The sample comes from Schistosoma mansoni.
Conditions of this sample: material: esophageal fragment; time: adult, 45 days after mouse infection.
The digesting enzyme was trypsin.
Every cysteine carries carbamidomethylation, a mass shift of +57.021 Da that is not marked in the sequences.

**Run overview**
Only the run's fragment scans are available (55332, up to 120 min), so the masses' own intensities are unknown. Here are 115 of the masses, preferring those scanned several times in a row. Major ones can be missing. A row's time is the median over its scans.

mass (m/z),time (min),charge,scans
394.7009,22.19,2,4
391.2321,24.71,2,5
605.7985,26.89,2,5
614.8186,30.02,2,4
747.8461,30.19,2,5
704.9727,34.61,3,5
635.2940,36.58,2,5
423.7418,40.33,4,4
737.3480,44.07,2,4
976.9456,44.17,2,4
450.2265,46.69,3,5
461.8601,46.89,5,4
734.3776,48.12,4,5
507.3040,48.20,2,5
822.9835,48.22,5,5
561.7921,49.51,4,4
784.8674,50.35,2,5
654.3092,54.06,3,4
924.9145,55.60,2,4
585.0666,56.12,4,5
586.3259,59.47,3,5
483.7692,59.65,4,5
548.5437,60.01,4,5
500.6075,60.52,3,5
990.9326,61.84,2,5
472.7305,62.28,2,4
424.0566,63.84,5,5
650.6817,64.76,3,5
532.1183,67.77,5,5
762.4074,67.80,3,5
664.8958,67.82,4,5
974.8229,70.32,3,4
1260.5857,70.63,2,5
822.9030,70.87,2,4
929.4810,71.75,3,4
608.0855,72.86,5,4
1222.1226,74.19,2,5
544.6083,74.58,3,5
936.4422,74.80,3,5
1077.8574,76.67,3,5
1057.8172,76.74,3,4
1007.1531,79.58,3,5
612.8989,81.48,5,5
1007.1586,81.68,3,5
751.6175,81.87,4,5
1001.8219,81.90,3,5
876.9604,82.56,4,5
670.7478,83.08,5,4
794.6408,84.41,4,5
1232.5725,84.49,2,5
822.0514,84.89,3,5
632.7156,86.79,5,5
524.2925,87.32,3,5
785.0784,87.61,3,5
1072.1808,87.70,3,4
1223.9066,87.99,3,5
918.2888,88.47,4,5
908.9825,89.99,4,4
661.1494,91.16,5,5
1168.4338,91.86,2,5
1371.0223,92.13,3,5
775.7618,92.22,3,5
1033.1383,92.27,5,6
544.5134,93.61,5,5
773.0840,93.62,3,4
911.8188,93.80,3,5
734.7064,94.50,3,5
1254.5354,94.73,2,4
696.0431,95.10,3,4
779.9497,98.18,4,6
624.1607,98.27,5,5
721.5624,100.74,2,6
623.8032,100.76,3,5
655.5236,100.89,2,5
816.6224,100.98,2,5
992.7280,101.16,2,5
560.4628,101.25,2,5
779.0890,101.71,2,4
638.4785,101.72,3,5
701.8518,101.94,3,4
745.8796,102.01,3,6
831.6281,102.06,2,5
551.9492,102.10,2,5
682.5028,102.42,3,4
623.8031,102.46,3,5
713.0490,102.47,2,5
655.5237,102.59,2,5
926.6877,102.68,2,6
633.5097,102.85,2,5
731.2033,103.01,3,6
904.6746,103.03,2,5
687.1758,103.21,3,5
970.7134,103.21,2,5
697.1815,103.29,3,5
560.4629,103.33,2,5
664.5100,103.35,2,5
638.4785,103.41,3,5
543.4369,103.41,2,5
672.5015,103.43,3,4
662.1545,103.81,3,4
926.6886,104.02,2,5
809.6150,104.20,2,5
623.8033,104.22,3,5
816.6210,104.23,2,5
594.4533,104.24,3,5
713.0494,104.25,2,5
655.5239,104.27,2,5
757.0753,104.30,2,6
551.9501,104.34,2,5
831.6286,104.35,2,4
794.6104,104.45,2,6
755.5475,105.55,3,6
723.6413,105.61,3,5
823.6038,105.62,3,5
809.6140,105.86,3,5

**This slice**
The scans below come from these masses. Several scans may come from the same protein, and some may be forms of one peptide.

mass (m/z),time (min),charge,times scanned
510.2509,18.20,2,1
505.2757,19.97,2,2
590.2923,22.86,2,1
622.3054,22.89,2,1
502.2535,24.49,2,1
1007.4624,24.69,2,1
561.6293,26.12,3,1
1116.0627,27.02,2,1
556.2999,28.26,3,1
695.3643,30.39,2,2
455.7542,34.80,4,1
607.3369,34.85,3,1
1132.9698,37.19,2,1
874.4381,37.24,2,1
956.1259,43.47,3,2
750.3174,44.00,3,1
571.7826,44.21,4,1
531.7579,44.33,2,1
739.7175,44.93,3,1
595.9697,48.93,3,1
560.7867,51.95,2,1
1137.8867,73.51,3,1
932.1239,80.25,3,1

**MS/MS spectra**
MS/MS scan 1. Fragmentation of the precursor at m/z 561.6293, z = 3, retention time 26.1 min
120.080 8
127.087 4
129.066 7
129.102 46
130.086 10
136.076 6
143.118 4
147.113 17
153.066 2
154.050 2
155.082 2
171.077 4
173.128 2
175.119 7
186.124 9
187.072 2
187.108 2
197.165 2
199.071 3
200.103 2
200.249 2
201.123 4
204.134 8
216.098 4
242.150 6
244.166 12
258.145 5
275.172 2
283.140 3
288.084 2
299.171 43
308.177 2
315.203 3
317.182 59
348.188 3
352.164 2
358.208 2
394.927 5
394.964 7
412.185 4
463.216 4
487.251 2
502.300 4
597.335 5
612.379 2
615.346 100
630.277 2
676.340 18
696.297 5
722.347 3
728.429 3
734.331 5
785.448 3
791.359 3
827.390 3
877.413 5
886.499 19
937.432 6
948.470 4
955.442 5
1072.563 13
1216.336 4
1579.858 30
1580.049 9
Match: AGLSGPQGETGLP[Oxidation]GKP[Oxidation]GK [highly likely, 90%]
Labelled peaks: 615.346: y6, 317.182: y3, 129.102: y1-H2O, 299.171: y3-H2O, 886.499: y9, 147.113: y1, 1072.563: y11, 130.086: y1-NH3, 186.124: y2-H2O, 204.134: y2, 129.066: b2, 242.150: b3, 937.432: b11-H2O, 955.442: b11, 258.145: int(GLS), 502.300: y5, 201.123: int(LS), 127.087: int(GP-CO), 171.077: int(P[Oxidation]G), 412.185: int(PQGE), 283.140: int(GPQ), 728.429: y7, 785.448: y8, 173.128: int(LS-CO), 155.082: int(GP), 187.072: int(GE), 308.177: y6^2, 187.108: y2-NH3

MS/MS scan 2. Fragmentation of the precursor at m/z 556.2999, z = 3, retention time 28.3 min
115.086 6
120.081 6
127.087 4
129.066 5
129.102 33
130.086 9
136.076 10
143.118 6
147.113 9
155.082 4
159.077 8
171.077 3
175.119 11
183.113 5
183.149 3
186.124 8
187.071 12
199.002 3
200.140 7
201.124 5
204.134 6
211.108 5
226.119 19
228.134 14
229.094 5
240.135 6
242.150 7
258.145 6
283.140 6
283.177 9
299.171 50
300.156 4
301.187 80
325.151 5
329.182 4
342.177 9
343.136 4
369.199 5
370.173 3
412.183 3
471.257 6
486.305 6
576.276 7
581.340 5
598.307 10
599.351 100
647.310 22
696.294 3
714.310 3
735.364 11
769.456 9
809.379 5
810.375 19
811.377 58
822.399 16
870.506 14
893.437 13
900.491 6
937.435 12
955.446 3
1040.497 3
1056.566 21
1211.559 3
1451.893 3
Against scan 1, this peptide measures about 15.99 Da lighter. The peaks in common include that scan's b2, b3, b11, y1 and y2. Shifted by that mass: scan 1's y3 to 301.187, y5 to 486.305, y6 to 599.351, y8 to 769.456, y9 to 870.506.
Match: AGLSGPQGETGLP[Oxidation]GKPGK [highly likely, 85%]
Labelled peaks: 599.351: y6, 301.187: y3, 299.171: int(P[Oxidation]GK), 129.102: y1-H2O, 1056.566: y11, 870.506: y9, 937.435: b11-H2O, 130.086: y1-NH3, 769.456: y8, 147.113: y1, 283.177: y3-H2O, 186.124: y2-H2O, 242.150: b3, 204.134: y2, 283.140: int(GPQ), 486.305: y5, 258.145: int(GLS), 240.135: int(GLS-H2O), 129.066: b2, 329.182: b4, 955.446: b11, 412.183: int(PQGE), 370.173: int(SGPQ)

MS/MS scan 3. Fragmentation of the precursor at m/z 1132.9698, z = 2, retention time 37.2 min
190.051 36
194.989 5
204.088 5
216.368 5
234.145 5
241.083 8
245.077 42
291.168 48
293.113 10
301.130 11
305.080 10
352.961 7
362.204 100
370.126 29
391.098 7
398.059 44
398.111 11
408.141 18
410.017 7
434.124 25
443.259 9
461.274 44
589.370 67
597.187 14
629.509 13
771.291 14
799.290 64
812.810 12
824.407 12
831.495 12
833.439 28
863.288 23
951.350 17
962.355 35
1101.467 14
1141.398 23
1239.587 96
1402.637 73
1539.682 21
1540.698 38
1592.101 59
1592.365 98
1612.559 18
Match: [Acetyl]-M[Oxidation]DEYEHYNYEEDKVAGSK [almost certain, 99%]
Labelled peaks: 362.204: y4, 1239.587: y11, 1402.637: y12, 589.370: y6, 799.290: b6-CH4SO, 291.168: y3, 461.274: y5, 245.077: int(DE), 190.051: b1, 962.355: b7-CH4SO, 370.126: b3-CH4SO, 833.439: y8, 434.124: b3, 863.288: b6, 408.141: int(DEY), 597.187: b4, 301.130: int(HY), 305.080: b2, 293.113: int(EY), 443.259: y5-H2O, 241.083: b2-CH4SO, 234.145: y2

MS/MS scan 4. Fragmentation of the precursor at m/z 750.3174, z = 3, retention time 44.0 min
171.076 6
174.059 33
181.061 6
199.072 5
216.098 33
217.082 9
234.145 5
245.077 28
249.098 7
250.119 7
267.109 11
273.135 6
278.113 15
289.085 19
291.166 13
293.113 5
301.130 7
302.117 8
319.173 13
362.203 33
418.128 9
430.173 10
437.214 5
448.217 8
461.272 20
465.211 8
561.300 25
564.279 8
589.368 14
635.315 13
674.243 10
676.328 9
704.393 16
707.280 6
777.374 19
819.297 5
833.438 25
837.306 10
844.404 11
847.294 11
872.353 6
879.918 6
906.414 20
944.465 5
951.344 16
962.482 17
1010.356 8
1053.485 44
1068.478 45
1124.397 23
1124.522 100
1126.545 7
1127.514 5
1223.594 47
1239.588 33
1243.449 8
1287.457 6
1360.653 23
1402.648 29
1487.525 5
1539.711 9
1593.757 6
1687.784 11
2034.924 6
Against scan 3, the neutral mass is about 15.99 Da lighter. The peaks in common include that scan's y2, y3, y4, y5, y6, y8, y11 and y12. Moved by the same mass: scan 3's b1 to 174.059, b2 to 289.085, b3 to 418.128, b6 to 847.294.
Match: [Acetyl]-MDEYEHYNYEEDKVAGSK [almost certain, 99%]
Labelled peaks: 362.203: y4, 174.059: b1, 1239.588: y11, 216.098: int(AGS), 1402.648: y12, 833.438: y8, 1124.397: b8, 461.272: y5, 289.085: b2, 962.482: y9, 704.393: y7, 589.368: y6, 291.166: y3, 847.294: b6, 430.173: int(YEH), 1539.711: y13, 418.128: b3, 1010.356: b7, 1287.457: b9, 944.465: y9-H2O, 819.297: a6, 234.145: y2

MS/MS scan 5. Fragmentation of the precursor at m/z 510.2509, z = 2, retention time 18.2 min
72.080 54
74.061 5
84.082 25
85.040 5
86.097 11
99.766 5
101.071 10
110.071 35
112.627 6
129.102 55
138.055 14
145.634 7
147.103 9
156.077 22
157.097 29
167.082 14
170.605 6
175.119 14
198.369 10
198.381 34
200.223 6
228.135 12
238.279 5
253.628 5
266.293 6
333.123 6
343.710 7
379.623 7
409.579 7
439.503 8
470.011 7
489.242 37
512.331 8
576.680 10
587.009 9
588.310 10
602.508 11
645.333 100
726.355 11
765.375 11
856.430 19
Match: VGAM[Oxidation]GVQGER [almost certain, 99%]
Labelled peaks: 645.333: y6, 129.102: a2, 72.080: immonium V, 489.242: y4, 157.097: b2, 856.430: y9-CH4SO, 175.119: y1, 228.135: b3, 101.071: immonium Q, 588.310: y5, 333.123: int(GAM[Oxidation]G)

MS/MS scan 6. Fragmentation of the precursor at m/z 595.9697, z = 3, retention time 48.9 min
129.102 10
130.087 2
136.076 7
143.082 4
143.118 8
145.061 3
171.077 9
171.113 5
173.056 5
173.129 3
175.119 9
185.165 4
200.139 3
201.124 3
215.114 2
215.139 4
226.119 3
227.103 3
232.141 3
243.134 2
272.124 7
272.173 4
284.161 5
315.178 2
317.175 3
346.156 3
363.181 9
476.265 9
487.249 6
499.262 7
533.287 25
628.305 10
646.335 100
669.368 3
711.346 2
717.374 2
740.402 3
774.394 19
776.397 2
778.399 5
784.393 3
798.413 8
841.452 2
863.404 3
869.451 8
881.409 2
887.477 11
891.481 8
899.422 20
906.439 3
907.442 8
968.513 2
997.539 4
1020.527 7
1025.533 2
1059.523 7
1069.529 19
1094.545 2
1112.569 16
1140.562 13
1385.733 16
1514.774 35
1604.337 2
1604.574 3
Match: DGVEGIRGDIGAP[Oxidation]GLMGR [almost certain, 98%]
Labelled peaks: 646.335: y6, 1514.774: y15, 533.287: y5, 899.422: b9, 1069.529: b11, 774.394: y8, 1112.569: a12, 1385.733: y14, 1140.562: b12, 887.477: y9, 363.181: y3, 476.265: y4, 175.119: y1, 171.077: int(P[Oxidation]G), 798.413: y16-H2O^2, 143.118: int(GI-CO), 1059.523: y11, 272.124: b3, 171.113: int(GI), 284.161: int(P[Oxidation]GL), 173.056: b2, 143.082: int(P[Oxidation]G-CO), 232.141: y2, 784.393: b8, 346.156: y3-NH3, 145.061: a2, 881.409: b9-H2O, 717.374: y7, 215.114: y2-NH3

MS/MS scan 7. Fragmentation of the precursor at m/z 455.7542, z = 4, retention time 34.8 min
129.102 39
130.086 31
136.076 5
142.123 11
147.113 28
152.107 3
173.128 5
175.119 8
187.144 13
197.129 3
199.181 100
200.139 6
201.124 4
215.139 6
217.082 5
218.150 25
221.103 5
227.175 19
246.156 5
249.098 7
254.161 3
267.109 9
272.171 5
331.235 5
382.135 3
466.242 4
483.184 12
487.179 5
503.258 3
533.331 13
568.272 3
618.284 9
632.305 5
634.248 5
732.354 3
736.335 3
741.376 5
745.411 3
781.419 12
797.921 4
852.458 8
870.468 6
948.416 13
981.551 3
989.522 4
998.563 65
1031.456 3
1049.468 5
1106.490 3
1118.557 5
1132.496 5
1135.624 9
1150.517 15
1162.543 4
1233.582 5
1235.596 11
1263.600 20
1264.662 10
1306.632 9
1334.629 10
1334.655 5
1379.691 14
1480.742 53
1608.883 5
Match: IIITDEHPRPDTTLAK [almost certain, 99%]
Labelled peaks: 199.181: a2, 998.563: y9, 1480.742: y13, 129.102: y1-H2O, 130.086: y1-NH3, 147.113: y1, 218.150: y2, 227.175: b2, 1379.691: y12, 533.331: y5, 187.144: int(IT-CO), 483.184: int(TDEH), 1264.662: y11, 267.109: int(EH), 1135.624: y10, 249.098: int(EH-H2O), 200.139: y2-H2O, 215.139: int(IT), 331.235: y3, 217.082: int(TD), 201.124: y2-NH3, 466.242: int(PRPD), 745.411: y7, 732.354: y13-NH3^2, 254.161: int(PR), 197.129: int(IT-H2O), 382.135: int(DEH)

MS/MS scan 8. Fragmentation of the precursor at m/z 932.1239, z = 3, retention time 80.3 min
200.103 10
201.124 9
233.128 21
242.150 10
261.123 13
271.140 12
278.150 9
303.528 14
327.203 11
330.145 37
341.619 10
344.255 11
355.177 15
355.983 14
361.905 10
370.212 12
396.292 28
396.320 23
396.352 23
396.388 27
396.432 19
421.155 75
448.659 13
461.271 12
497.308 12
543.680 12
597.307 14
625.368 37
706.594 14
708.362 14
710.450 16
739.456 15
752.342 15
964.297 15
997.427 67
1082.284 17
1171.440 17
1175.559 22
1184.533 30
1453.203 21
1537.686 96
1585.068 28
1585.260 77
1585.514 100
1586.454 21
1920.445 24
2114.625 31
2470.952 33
Match: QAAILAGIPYCVPAWSVNMMCGSGLK [highly likely, 90%]
Labelled peaks: 1537.686: y14, 421.155: int(PYC), 997.427: y9, 625.368: b7, 355.177: int(PAW), 752.342: y7, 497.308: b5, 271.140: b3, 461.271: y5, 200.103: b2, 242.150: int(LAG)

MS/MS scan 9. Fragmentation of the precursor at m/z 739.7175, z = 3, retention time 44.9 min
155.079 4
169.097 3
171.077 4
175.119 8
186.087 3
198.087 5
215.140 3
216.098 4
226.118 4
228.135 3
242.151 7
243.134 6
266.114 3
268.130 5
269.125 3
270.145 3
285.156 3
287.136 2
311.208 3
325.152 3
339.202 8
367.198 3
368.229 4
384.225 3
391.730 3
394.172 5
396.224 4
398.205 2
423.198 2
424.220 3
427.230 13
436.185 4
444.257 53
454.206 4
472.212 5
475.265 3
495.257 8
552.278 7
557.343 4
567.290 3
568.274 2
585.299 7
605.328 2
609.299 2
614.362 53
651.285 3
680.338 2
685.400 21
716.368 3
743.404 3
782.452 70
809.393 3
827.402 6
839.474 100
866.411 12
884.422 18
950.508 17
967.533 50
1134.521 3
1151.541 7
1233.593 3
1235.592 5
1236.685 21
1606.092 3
Match: AGSAGQLGGQGPP[Oxidation]GVQGPAGIP[Oxidation]GVR [more likely than not, 70%]
Labelled peaks: 839.474: y9, 782.452: y8, 444.257: y4, 614.362: y6, 967.533: y10, 685.400: y7, 884.422: b11, 950.508: y10-NH3, 427.230: y4-NH3, 866.411: b11-H2O, 175.119: y1, 339.202: int(PAGI), 495.257: int(PP[Oxidation]GVQ), 242.151: int(QL), 552.278: int(PP[Oxidation]GVQG), 585.299: b7, 1151.541: b14, 827.402: b10, 268.130: int(GPP[Oxidation]), 198.087: b3-H2O, 472.212: b6, 171.077: int(P[Oxidation]G), 226.118: int(GPA), 557.343: y5, 216.098: b3, 454.206: b6-H2O, 1233.593: b15-NH3, 270.145: int(P[Oxidation]GV), 567.290: b7-H2O, 809.393: b10-H2O, 367.198: int(PP[Oxidation]GV), 391.730: y8^2, 1134.521: b14-NH3, 169.097: int(PA), 186.087: int(GQ), 285.156: int(GVQ), 269.125: b4-H2O, 228.135: int(VQ), 325.152: int(GPP[Oxidation]G), 287.136: b4, 568.274: b7-NH3, 398.205: int(P[Oxidation]GVQ)

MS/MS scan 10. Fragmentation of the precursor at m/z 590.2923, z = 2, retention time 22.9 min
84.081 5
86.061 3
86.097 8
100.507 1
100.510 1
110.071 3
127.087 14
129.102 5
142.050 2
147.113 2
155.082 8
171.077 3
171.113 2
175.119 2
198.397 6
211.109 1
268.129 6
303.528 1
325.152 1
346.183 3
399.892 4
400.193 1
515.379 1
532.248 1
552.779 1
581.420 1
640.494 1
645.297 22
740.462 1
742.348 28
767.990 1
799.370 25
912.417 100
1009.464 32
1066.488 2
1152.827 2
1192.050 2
Match: IGPP[Oxidation]GPP[Oxidation]GENGR [more likely than not, 75%]
Labelled peaks: 912.417: y9, 1009.464: y10, 742.348: y7, 799.370: y8, 645.297: y6, 127.087: int(GP-CO), 155.082: int(GP), 86.097: immonium L/I, 268.129: int(GPP[Oxidation]), 171.077: int(P[Oxidation]G), 346.183: y3, 175.119: y1, 1066.488: y11, 171.113: b2, 325.152: int(GPP[Oxidation]G), 400.193: y8^2, 532.248: y5, 211.109: int(PP[Oxidation])

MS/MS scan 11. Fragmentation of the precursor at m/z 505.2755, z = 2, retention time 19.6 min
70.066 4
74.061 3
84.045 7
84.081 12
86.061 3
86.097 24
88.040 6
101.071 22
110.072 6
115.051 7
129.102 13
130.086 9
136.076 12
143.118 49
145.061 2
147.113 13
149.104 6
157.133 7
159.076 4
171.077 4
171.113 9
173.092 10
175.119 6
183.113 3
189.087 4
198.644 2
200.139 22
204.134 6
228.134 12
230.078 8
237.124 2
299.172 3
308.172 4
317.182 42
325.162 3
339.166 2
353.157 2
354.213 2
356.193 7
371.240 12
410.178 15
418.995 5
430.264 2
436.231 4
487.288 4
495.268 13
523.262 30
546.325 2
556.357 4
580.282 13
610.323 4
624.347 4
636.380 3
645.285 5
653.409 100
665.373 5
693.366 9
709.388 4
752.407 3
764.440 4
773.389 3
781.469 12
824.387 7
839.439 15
Match: GISGAHGIP[Oxidation]GK [highly likely, 90%]
Labelled peaks: 143.118: a2, 317.182: y3, 523.262: b6, 86.097: immonium L/I, 839.439: y9, 495.268: a6, 129.102: y1-H2O, 147.113: y1, 580.282: b7, 84.081: immonium K-NH3, 130.086: y1-NH3, 693.366: b8, 171.113: b2, 204.134: y2, 110.072: immonium H, 665.373: a8, 308.172: int(HGI), 624.347: y6, 70.066: immonium P, 487.288: y5, 752.407: y8, 299.172: y3-H2O, 353.157: int(SGAH), 430.264: y4

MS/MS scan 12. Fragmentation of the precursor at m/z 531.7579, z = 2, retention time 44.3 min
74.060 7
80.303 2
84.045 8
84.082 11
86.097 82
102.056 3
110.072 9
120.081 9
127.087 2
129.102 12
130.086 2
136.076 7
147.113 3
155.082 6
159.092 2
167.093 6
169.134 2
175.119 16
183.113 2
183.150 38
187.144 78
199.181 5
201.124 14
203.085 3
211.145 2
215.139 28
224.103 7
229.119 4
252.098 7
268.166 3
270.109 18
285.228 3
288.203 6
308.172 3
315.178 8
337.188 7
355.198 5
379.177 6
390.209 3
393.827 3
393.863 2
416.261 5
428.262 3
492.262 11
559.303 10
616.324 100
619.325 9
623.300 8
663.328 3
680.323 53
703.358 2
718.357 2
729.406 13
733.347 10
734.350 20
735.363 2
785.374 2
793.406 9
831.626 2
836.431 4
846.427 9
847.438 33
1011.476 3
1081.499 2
Match: DGPIGMIGM[Oxidation]R [almost certain, 99%]
Labelled peaks: 616.324: y6-CH4SO, 86.097: immonium L/I, 680.323: y6, 270.109: b3, 175.119: y1, 729.406: y7-CH4SO, 492.262: y4, 559.303: y5-CH4SO, 793.406: y7, 623.300: y5, 315.178: y3-CH4SO, 252.098: b3-H2O, 379.177: y3, 428.262: y4-CH4SO, 268.166: int(GPI)

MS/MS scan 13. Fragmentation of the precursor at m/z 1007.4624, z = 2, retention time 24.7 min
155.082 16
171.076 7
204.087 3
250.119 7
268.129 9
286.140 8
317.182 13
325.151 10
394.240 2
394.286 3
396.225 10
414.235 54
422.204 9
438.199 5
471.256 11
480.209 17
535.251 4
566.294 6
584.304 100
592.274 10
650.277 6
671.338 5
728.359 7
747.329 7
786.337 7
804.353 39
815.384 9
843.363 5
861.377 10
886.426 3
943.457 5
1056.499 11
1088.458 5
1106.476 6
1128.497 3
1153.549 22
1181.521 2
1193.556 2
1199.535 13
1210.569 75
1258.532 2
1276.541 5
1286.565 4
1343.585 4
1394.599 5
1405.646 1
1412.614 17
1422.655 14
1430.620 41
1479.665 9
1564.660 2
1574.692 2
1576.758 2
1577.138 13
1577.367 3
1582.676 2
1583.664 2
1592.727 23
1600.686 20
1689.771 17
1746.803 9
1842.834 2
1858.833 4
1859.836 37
Match: GPP[Oxidation]GPP[Oxidation]GPDGPP[Oxidation]GASGSP[Oxidation]GPP[Oxidation]GK [more likely than not, 75%]
Labelled peaks: 584.304: y6, 1210.569: y14, 414.235: y4, 1430.620: b17, 804.353: b9, 1859.836: y21, 1592.727: y18, 1153.549: y13, 1600.686: b19, 480.209: int(PP[Oxidation]GPD), 1689.771: y19, 1412.614: b17-H2O, 155.082: b2, 1422.655: y16, 317.182: y3, 1199.535: b14, 471.256: y5, 1056.499: y12, 861.377: b10, 325.151: b4, 592.274: b7, 396.225: y4-H2O, 268.129: b3, 422.204: b5, 1479.665: y17, 815.384: y9, 1746.803: y20, 171.076: int(P[Oxidation]G), 250.119: b3-H2O, 786.337: b9-H2O, 728.359: y8, 943.457: y11, 843.363: b10-H2O, 671.338: y7, 438.199: int(P[Oxidation]GPP[Oxidation]G), 535.251: b6, 1343.585: b16, 1286.565: b15, 1128.497: b13, 886.426: y10, 1582.676: b19-H2O, 1181.521: b14-H2O

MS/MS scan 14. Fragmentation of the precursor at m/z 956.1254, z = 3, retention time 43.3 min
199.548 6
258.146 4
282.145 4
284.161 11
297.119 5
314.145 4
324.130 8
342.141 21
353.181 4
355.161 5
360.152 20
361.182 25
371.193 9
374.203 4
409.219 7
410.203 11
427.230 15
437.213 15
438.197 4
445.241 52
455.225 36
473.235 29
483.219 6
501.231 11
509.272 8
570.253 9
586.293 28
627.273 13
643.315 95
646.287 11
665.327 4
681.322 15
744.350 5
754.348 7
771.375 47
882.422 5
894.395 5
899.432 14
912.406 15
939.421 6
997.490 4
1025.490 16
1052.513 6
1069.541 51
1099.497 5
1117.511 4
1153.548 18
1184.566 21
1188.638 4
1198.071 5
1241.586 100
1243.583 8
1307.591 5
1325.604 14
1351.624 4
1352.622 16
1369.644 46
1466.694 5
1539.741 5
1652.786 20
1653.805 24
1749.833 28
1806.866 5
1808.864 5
Match: AGSSGIP[Oxidation]GTTGASGPP[Oxidation]GLQGDIGQQGPQGER [more likely than not, 70%]
Labelled peaks: 1241.586: y12, 445.241: a6, 1069.541: y10, 771.375: y7, 1369.644: y13, 455.225: b6-H2O, 473.235: b6, 1749.833: y17, 361.182: y3, 342.141: b5-H2O, 1184.566: y11, 360.152: b5, 1652.786: y16, 1352.622: y13-NH3, 427.230: int(IGQQ), 899.432: y8, 501.231: int(P[Oxidation]GTTGA), 284.161: int(GIP[Oxidation]), 371.193: int(SGIP[Oxidation]), 509.272: int(PP[Oxidation]GLQ), 754.348: y7-NH3, 939.421: y9-NH3, 1052.513: y10-NH3, 1099.497: b14-H2O, 1806.866: y18, 1539.741: y15, 744.350: b9, 355.161: int(SGPP[Oxidation]), 258.146: int(SGI), 1117.511: b14, 314.145: int(GQQ), 1351.624: y13-H2O

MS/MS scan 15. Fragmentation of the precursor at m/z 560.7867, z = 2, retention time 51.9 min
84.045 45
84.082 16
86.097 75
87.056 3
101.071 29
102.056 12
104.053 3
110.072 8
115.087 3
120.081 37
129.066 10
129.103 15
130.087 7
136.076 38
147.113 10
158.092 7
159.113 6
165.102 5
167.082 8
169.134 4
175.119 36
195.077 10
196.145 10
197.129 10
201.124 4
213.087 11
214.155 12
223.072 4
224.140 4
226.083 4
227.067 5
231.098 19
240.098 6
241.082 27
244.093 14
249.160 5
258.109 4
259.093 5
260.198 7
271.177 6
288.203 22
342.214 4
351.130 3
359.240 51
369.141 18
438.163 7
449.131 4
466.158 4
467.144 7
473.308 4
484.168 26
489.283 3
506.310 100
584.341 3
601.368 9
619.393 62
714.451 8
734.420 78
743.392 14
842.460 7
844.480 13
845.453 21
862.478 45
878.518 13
Match: EEQDLFALR [almost certain, 99%]
Labelled peaks: 506.310: y4, 734.420: y6, 86.097: immonium L/I, 619.393: y5, 359.240: y3, 84.045: immonium E-H2O, 862.478: y7, 120.081: immonium F, 175.119: y1, 101.071: immonium Q, 241.082: b2-H2O, 484.168: b4-H2O, 288.203: y2, 845.453: y7-NH3, 231.098: a2, 369.141: b3-H2O, 244.093: int(QD), 102.056: a1, 158.092: y1-NH3, 240.098: int(EQ-H2O), 271.177: y2-NH3, 259.093: b2, 342.214: y3-NH3, 258.109: int(EQ), 489.283: y4-NH3

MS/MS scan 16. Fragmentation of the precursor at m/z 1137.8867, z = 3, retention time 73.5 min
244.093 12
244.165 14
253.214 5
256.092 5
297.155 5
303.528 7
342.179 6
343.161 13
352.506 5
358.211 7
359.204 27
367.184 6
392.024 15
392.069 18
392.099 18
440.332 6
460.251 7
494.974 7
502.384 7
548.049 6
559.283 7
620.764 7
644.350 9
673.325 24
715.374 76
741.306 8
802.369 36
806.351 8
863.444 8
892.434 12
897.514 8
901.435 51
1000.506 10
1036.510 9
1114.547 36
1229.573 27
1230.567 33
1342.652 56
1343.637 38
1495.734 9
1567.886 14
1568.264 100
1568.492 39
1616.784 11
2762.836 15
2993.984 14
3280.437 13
Match: MSGCLSGLSAHQLGGQVISSVLDNVVENSNNPK [highly likely, 90%]
Labelled peaks: 1342.652: y12, 901.435: y8, 802.369: y7, 1114.547: y10, 1230.567: y11 M+1, 1229.573: y11, 673.325: y6, 244.165: y2, 343.161: int(LDN), 1000.506: y9, 806.351: b8, 559.283: y5, 358.211: y3, 342.179: int(GGQV)

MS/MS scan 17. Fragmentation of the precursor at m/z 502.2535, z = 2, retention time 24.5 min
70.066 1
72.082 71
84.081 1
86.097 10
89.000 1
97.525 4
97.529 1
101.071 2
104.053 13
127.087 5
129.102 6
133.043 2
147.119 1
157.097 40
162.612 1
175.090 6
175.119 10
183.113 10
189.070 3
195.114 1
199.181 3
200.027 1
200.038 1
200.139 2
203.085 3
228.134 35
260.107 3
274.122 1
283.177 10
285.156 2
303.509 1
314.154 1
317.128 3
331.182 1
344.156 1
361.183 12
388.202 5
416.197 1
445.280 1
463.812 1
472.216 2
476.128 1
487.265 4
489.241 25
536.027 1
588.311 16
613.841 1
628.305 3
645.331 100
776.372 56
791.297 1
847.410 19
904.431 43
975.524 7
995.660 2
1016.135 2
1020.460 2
Compared with scan 5, this peptide measures about 15.99 Da lighter. The peaks in common include that scan's b2, b3, y1, y4, y5 and y6.
Match: VGAMGVQGER [almost certain, 99%]
Labelled peaks: 645.331: y6, 72.082: immonium V, 776.372: y7, 904.431: y9, 157.097: b2, 228.134: b3, 489.241: y4, 847.410: y8, 588.311: y5, 104.053: immonium M, 361.183: y3, 175.119: y1, 129.102: a2, 175.090: int(AM-CO), 388.202: a5, 317.128: int(GAMG), 203.085: int(AM), 189.070: int(MG), 628.305: y6-NH3, 260.107: int(GAM), 472.216: y4-NH3, 285.156: int(GVQ), 101.071: immonium Q, 200.139: a3, 416.197: b5, 344.156: y3-NH3

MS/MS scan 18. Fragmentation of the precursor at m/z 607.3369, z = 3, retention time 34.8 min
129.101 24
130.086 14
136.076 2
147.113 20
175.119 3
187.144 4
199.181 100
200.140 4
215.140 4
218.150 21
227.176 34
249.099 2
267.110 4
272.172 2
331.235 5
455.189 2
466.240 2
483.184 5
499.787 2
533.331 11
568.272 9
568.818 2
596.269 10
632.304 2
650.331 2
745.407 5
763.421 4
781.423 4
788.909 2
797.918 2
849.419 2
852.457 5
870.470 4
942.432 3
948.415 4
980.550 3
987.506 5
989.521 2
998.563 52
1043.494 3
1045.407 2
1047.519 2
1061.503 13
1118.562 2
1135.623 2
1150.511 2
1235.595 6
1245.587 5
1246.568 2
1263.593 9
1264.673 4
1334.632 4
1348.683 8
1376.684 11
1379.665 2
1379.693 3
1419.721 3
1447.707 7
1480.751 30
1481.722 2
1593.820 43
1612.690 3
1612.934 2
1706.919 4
Same neutral mass as scan 7, in a different charge state and at about the same time. Recurring here: scan 7's y3, y5, y7, y9, y10, y11, y12 and y13.
Match: IIITDEHPRPDTTLAK [almost certain, 99%]
Labelled peaks: 199.181: a2, 998.563: y9, 1593.820: y14, 227.176: b2, 1480.751: y13, 129.101: y1-H2O, 218.150: y2, 147.113: y1, 130.086: y1-NH3, 533.331: y5, 483.184: int(TDEH), 745.407: y7, 331.235: y3, 1264.673: y11, 200.140: y2-H2O, 267.110: int(EH), 1706.919: y15, 215.140: int(IT), 187.144: int(IT-CO), 1379.693: y12, 980.550: y9-H2O, 1135.623: y10, 499.787: y9^2, 466.240: int(PRPD), 788.909: y14-NH3^2, 249.099: int(EH-H2O)

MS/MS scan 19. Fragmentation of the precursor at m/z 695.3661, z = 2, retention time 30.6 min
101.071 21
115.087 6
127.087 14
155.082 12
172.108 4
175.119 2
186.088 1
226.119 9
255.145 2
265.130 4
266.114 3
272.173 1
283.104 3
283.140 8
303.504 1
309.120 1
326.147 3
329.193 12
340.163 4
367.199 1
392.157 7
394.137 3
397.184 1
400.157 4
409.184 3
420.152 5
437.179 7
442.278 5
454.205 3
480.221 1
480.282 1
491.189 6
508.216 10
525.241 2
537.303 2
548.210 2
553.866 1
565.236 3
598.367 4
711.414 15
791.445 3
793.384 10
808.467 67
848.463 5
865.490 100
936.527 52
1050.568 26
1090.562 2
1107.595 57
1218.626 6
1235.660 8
Match: GPQGNAGPP[Oxidation]GVIGPR [highly likely, 90%]
Labelled peaks: 865.490: y9, 808.467: y8, 1107.595: y12, 936.527: y10, 1050.568: y11, 101.071: immonium Q, 711.414: y7, 127.087: a2, 155.082: b2, 329.193: y3, 508.216: b6-NH3, 226.119: int(PQ), 283.140: b3, 1235.660: y13, 437.179: b5-NH3, 1218.626: y13-NH3, 848.463: y9-NH3, 442.278: y4, 265.130: b3-H2O, 340.163: b4, 598.367: y6, 565.236: b7-NH3, 791.445: y8-NH3, 266.114: b3-NH3, 454.205: b5, 1090.562: y12-NH3, 255.145: a3, 525.241: b6, 537.303: int(PP[Oxidation]GVIG), 175.119: y1, 272.173: y2, 480.282: int(PP[Oxidation]GVI), 397.184: int(PQGN), 186.088: int(QG), 367.199: int(PP[Oxidation]GV)

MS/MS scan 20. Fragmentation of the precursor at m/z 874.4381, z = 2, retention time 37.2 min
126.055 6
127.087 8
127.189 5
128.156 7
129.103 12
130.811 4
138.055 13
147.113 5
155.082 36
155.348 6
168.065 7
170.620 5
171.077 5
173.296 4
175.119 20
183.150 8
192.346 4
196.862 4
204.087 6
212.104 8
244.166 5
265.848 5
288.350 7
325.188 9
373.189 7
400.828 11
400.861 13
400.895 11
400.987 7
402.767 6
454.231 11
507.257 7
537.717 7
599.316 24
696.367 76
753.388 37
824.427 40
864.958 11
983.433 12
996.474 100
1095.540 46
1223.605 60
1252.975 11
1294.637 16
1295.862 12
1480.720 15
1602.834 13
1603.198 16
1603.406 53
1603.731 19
Match: GPLGEAGAVGDAGPP[Oxidation]GPQGK [more likely than not, 65%]
Labelled peaks: 996.474: y11, 696.367: y7, 1223.605: y14, 1095.540: y12, 824.427: y9, 753.388: y8, 155.082: b2, 599.316: y6, 1294.637: y15, 1480.720: y17, 129.103: y1-H2O, 454.231: b5, 325.188: b4, 127.087: a2, 507.257: b6-H2O, 147.113: y1, 171.077: int(P[Oxidation]G)

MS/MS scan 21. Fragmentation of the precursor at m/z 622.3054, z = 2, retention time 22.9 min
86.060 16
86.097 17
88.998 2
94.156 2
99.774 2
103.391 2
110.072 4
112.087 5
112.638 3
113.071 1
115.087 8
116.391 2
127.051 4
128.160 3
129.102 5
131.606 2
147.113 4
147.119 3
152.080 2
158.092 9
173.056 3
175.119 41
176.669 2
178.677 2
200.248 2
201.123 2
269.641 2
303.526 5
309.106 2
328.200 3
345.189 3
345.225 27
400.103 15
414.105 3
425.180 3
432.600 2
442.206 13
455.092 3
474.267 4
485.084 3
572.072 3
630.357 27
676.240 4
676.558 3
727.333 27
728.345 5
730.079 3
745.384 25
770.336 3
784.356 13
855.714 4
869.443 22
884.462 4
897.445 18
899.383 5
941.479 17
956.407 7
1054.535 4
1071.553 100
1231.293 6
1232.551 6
Match: GDP[Oxidation]GRDGVEGIR [more likely than not, 75%]
Labelled peaks: 1071.553: y10, 175.119: y1, 345.225: y3, 630.357: y6, 745.384: y7, 941.479: y9-NH3, 86.097: immonium L/I, 442.206: int(DP[Oxidation]GR), 158.092: y1-NH3, 956.407: b10, 899.383: b9, 112.087: immonium R-NH3, 884.462: y8-NH3, 1054.535: y10-NH3, 474.267: y4, 770.336: b8, 173.056: b2, 328.200: y3-NH3

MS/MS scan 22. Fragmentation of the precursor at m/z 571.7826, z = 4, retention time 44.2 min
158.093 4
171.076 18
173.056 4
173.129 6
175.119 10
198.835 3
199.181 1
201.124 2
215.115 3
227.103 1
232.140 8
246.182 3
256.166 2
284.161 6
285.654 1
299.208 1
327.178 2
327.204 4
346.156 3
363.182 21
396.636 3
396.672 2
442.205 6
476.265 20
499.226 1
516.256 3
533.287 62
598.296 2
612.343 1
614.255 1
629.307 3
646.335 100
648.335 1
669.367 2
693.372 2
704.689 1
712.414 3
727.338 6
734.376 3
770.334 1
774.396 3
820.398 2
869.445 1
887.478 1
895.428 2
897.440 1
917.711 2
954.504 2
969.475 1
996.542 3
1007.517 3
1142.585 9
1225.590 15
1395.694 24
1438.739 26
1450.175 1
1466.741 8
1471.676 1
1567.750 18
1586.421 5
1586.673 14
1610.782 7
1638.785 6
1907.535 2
Compared with scan 6, the neutral mass is about 498.21 Da heavier. Shared peaks include scan 6's y1, y2, y3, y4, y5, y6, y8 and y9. Shifted by that mass: scan 6's b11 to 1567.750 (b16 here), b12 to 1638.785 (b17 here).
Match: GDP[Oxidation]GRDGVEGIRGDIGAP[Oxidation]GLMGR [more likely than not, 70%]
Labelled peaks: 646.335: y6, 533.287: y5, 363.182: y3, 476.265: y4, 1567.750: b16, 171.076: int(P[Oxidation]G), 1225.590: b12, 175.119: y1, 232.140: y2, 1610.782: a17, 1638.785: b17, 284.161: int(P[Oxidation]GL), 442.205: int(DP[Oxidation]GR), 173.056: b2, 158.093: y1-NH3, 215.115: y2-NH3, 516.256: y5-NH3, 774.396: y8, 346.156: y3-NH3, 629.307: y6-NH3, 598.296: int(P[Oxidation]GRDGV), 693.372: y14^2, 327.178: int(P[Oxidation]GR), 887.478: y9, 499.226: b5, 614.255: b6, 704.689: y21^3

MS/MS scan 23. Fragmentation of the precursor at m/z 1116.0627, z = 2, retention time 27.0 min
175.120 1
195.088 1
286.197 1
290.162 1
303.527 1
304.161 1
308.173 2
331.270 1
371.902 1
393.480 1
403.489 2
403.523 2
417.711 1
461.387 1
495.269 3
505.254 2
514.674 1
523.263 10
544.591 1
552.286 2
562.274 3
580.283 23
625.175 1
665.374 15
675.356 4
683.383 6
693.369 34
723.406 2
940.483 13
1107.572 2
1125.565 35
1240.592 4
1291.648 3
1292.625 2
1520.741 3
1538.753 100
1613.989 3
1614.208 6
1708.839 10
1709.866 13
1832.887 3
Match: GISGAHGIP[Oxidation]GKDGQP[Oxidation]GSP[Oxidation]GPIGAR [less likely, 35%]
Labelled peaks: 1538.753: y16, 1125.565: y12, 693.369: b8, 580.283: b7, 665.374: a8, 940.483: y10, 523.263: b6, 683.383: y7, 675.356: b8-H2O, 1240.592: y13, 1291.648: b14, 495.269: a6, 1520.741: y16-H2O, 562.274: b7-H2O, 505.254: b6-H2O, 308.173: int(HGI), 552.286: a7, 175.120: y1, 195.088: int(HG)

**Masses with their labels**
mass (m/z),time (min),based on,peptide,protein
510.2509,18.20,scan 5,VGAM[Oxidation]GVQGER,Fibrillar collagen NC1 domain-containing protein (G4VFE1)
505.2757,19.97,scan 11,GISGAHGIP[Oxidation]GK,Fibrillar collagen NC1 domain-containing protein (G4VFE1)
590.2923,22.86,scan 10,IGPP[Oxidation]GPP[Oxidation]GENGR (uncertain),"Fibrillar collagen NC1 domain-containing protein (G4VFE1), if the peptide is right"
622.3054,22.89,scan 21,GDP[Oxidation]GRDGVEGIR (uncertain),"Fibrillar collagen NC1 domain-containing protein (G4VFE1), if the peptide is right"
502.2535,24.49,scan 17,VGAMGVQGER,Fibrillar collagen NC1 domain-containing protein (G4VFE1)
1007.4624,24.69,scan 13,GPP[Oxidation]GPP[Oxidation]GPDGPP[Oxidation]GASGSP[Oxidation]GPP[Oxidation]GK (uncertain),"Fibrillar collagen NC1 domain-containing protein (G4VFE1), if the peptide is right"
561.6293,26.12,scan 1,AGLSGPQGETGLP[Oxidation]GKP[Oxidation]GK,Fibrillar collagen NC1 domain-containing protein (G4VFE1)
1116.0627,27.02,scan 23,GISGAHGIP[Oxidation]GKDGQP[Oxidation]GSP[Oxidation]GPIGAR (only a guess),"Fibrillar collagen NC1 domain-containing protein (G4VFE1), if the peptide is right"
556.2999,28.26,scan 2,AGLSGPQGETGLP[Oxidation]GKPGK,Fibrillar collagen NC1 domain-containing protein (G4VFE1)
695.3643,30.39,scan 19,GPQGNAGPP[Oxidation]GVIGPR,Fibrillar collagen NC1 domain-containing protein (G4VFE1)
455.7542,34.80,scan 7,IIITDEHPRPDTTLAK,"Acetyl-CoA acetyltransferase, cytosolic (A0A5K4F2Y1)"
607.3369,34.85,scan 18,IIITDEHPRPDTTLAK,"Acetyl-CoA acetyltransferase, cytosolic (A0A5K4F2Y1)"
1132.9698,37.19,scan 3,[Acetyl]-M[Oxidation]DEYEHYNYEEDKVAGSK,Uncharacterized protein (A0A146MIK5)
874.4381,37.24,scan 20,GPLGEAGAVGDAGPP[Oxidation]GPQGK (uncertain),"Fibrillar collagen NC1 domain-containing protein (G4VFE1), if the peptide is right"
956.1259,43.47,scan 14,AGSSGIP[Oxidation]GTTGASGPP[Oxidation]GLQGDIGQQGPQGER (uncertain),"Fibrillar collagen NC1 domain-containing protein (G4VFE1), if the peptide is right"
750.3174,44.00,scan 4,[Acetyl]-MDEYEHYNYEEDKVAGSK,Uncharacterized protein (A0A146MIK5)
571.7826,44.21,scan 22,GDP[Oxidation]GRDGVEGIRGDIGAP[Oxidation]GLMGR (uncertain),"Fibrillar collagen NC1 domain-containing protein (G4VFE1), if the peptide is right"
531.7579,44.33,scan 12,DGPIGMIGM[Oxidation]R,Fibrillar collagen NC1 domain-containing protein (G4VFE1)
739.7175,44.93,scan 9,AGSAGQLGGQGPP[Oxidation]GVQGPAGIP[Oxidation]GVR (uncertain),"Fibrillar collagen NC1 domain-containing protein (G4VFE1), if the peptide is right"
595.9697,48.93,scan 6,DGVEGIRGDIGAP[Oxidation]GLMGR,Fibrillar collagen NC1 domain-containing protein (G4VFE1)
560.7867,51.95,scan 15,EEQDLFALR,"Acetyl-CoA acetyltransferase, cytosolic (A0A5K4F2Y1)"
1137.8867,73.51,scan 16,MSGCLSGLSAHQLGGQVISSVLDNVVENSNNPK,"Acetyl-CoA acetyltransferase, cytosolic (A0A5K4F2Y1)"
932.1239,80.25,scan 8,QAAILAGIPYCVPAWSVNMMCGSGLK,"Acetyl-CoA acetyltransferase, cytosolic (A0A5K4F2Y1)"

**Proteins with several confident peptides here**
- Scans 1, 2, 5, 6, 11, 12, 17 and 19: 6 peptides of Fibrillar collagen NC1 domain-containing protein (G4VFE1). These scans cover residues 55-64, 157-174, 317-331, 623-633, 770-787 and 827-836 of its 1308 residues. Scans 9, 10, 13, 14, 20, 21, 22 and 23 may belong here too.
- Scans 7, 8, 15, 16 and 18: 4 peptides of Acetyl-CoA acetyltransferase, cytosolic (A0A5K4F2Y1). These scans cover residues 19-51, 81-106, 200-208 and 241-256 of its 441 residues.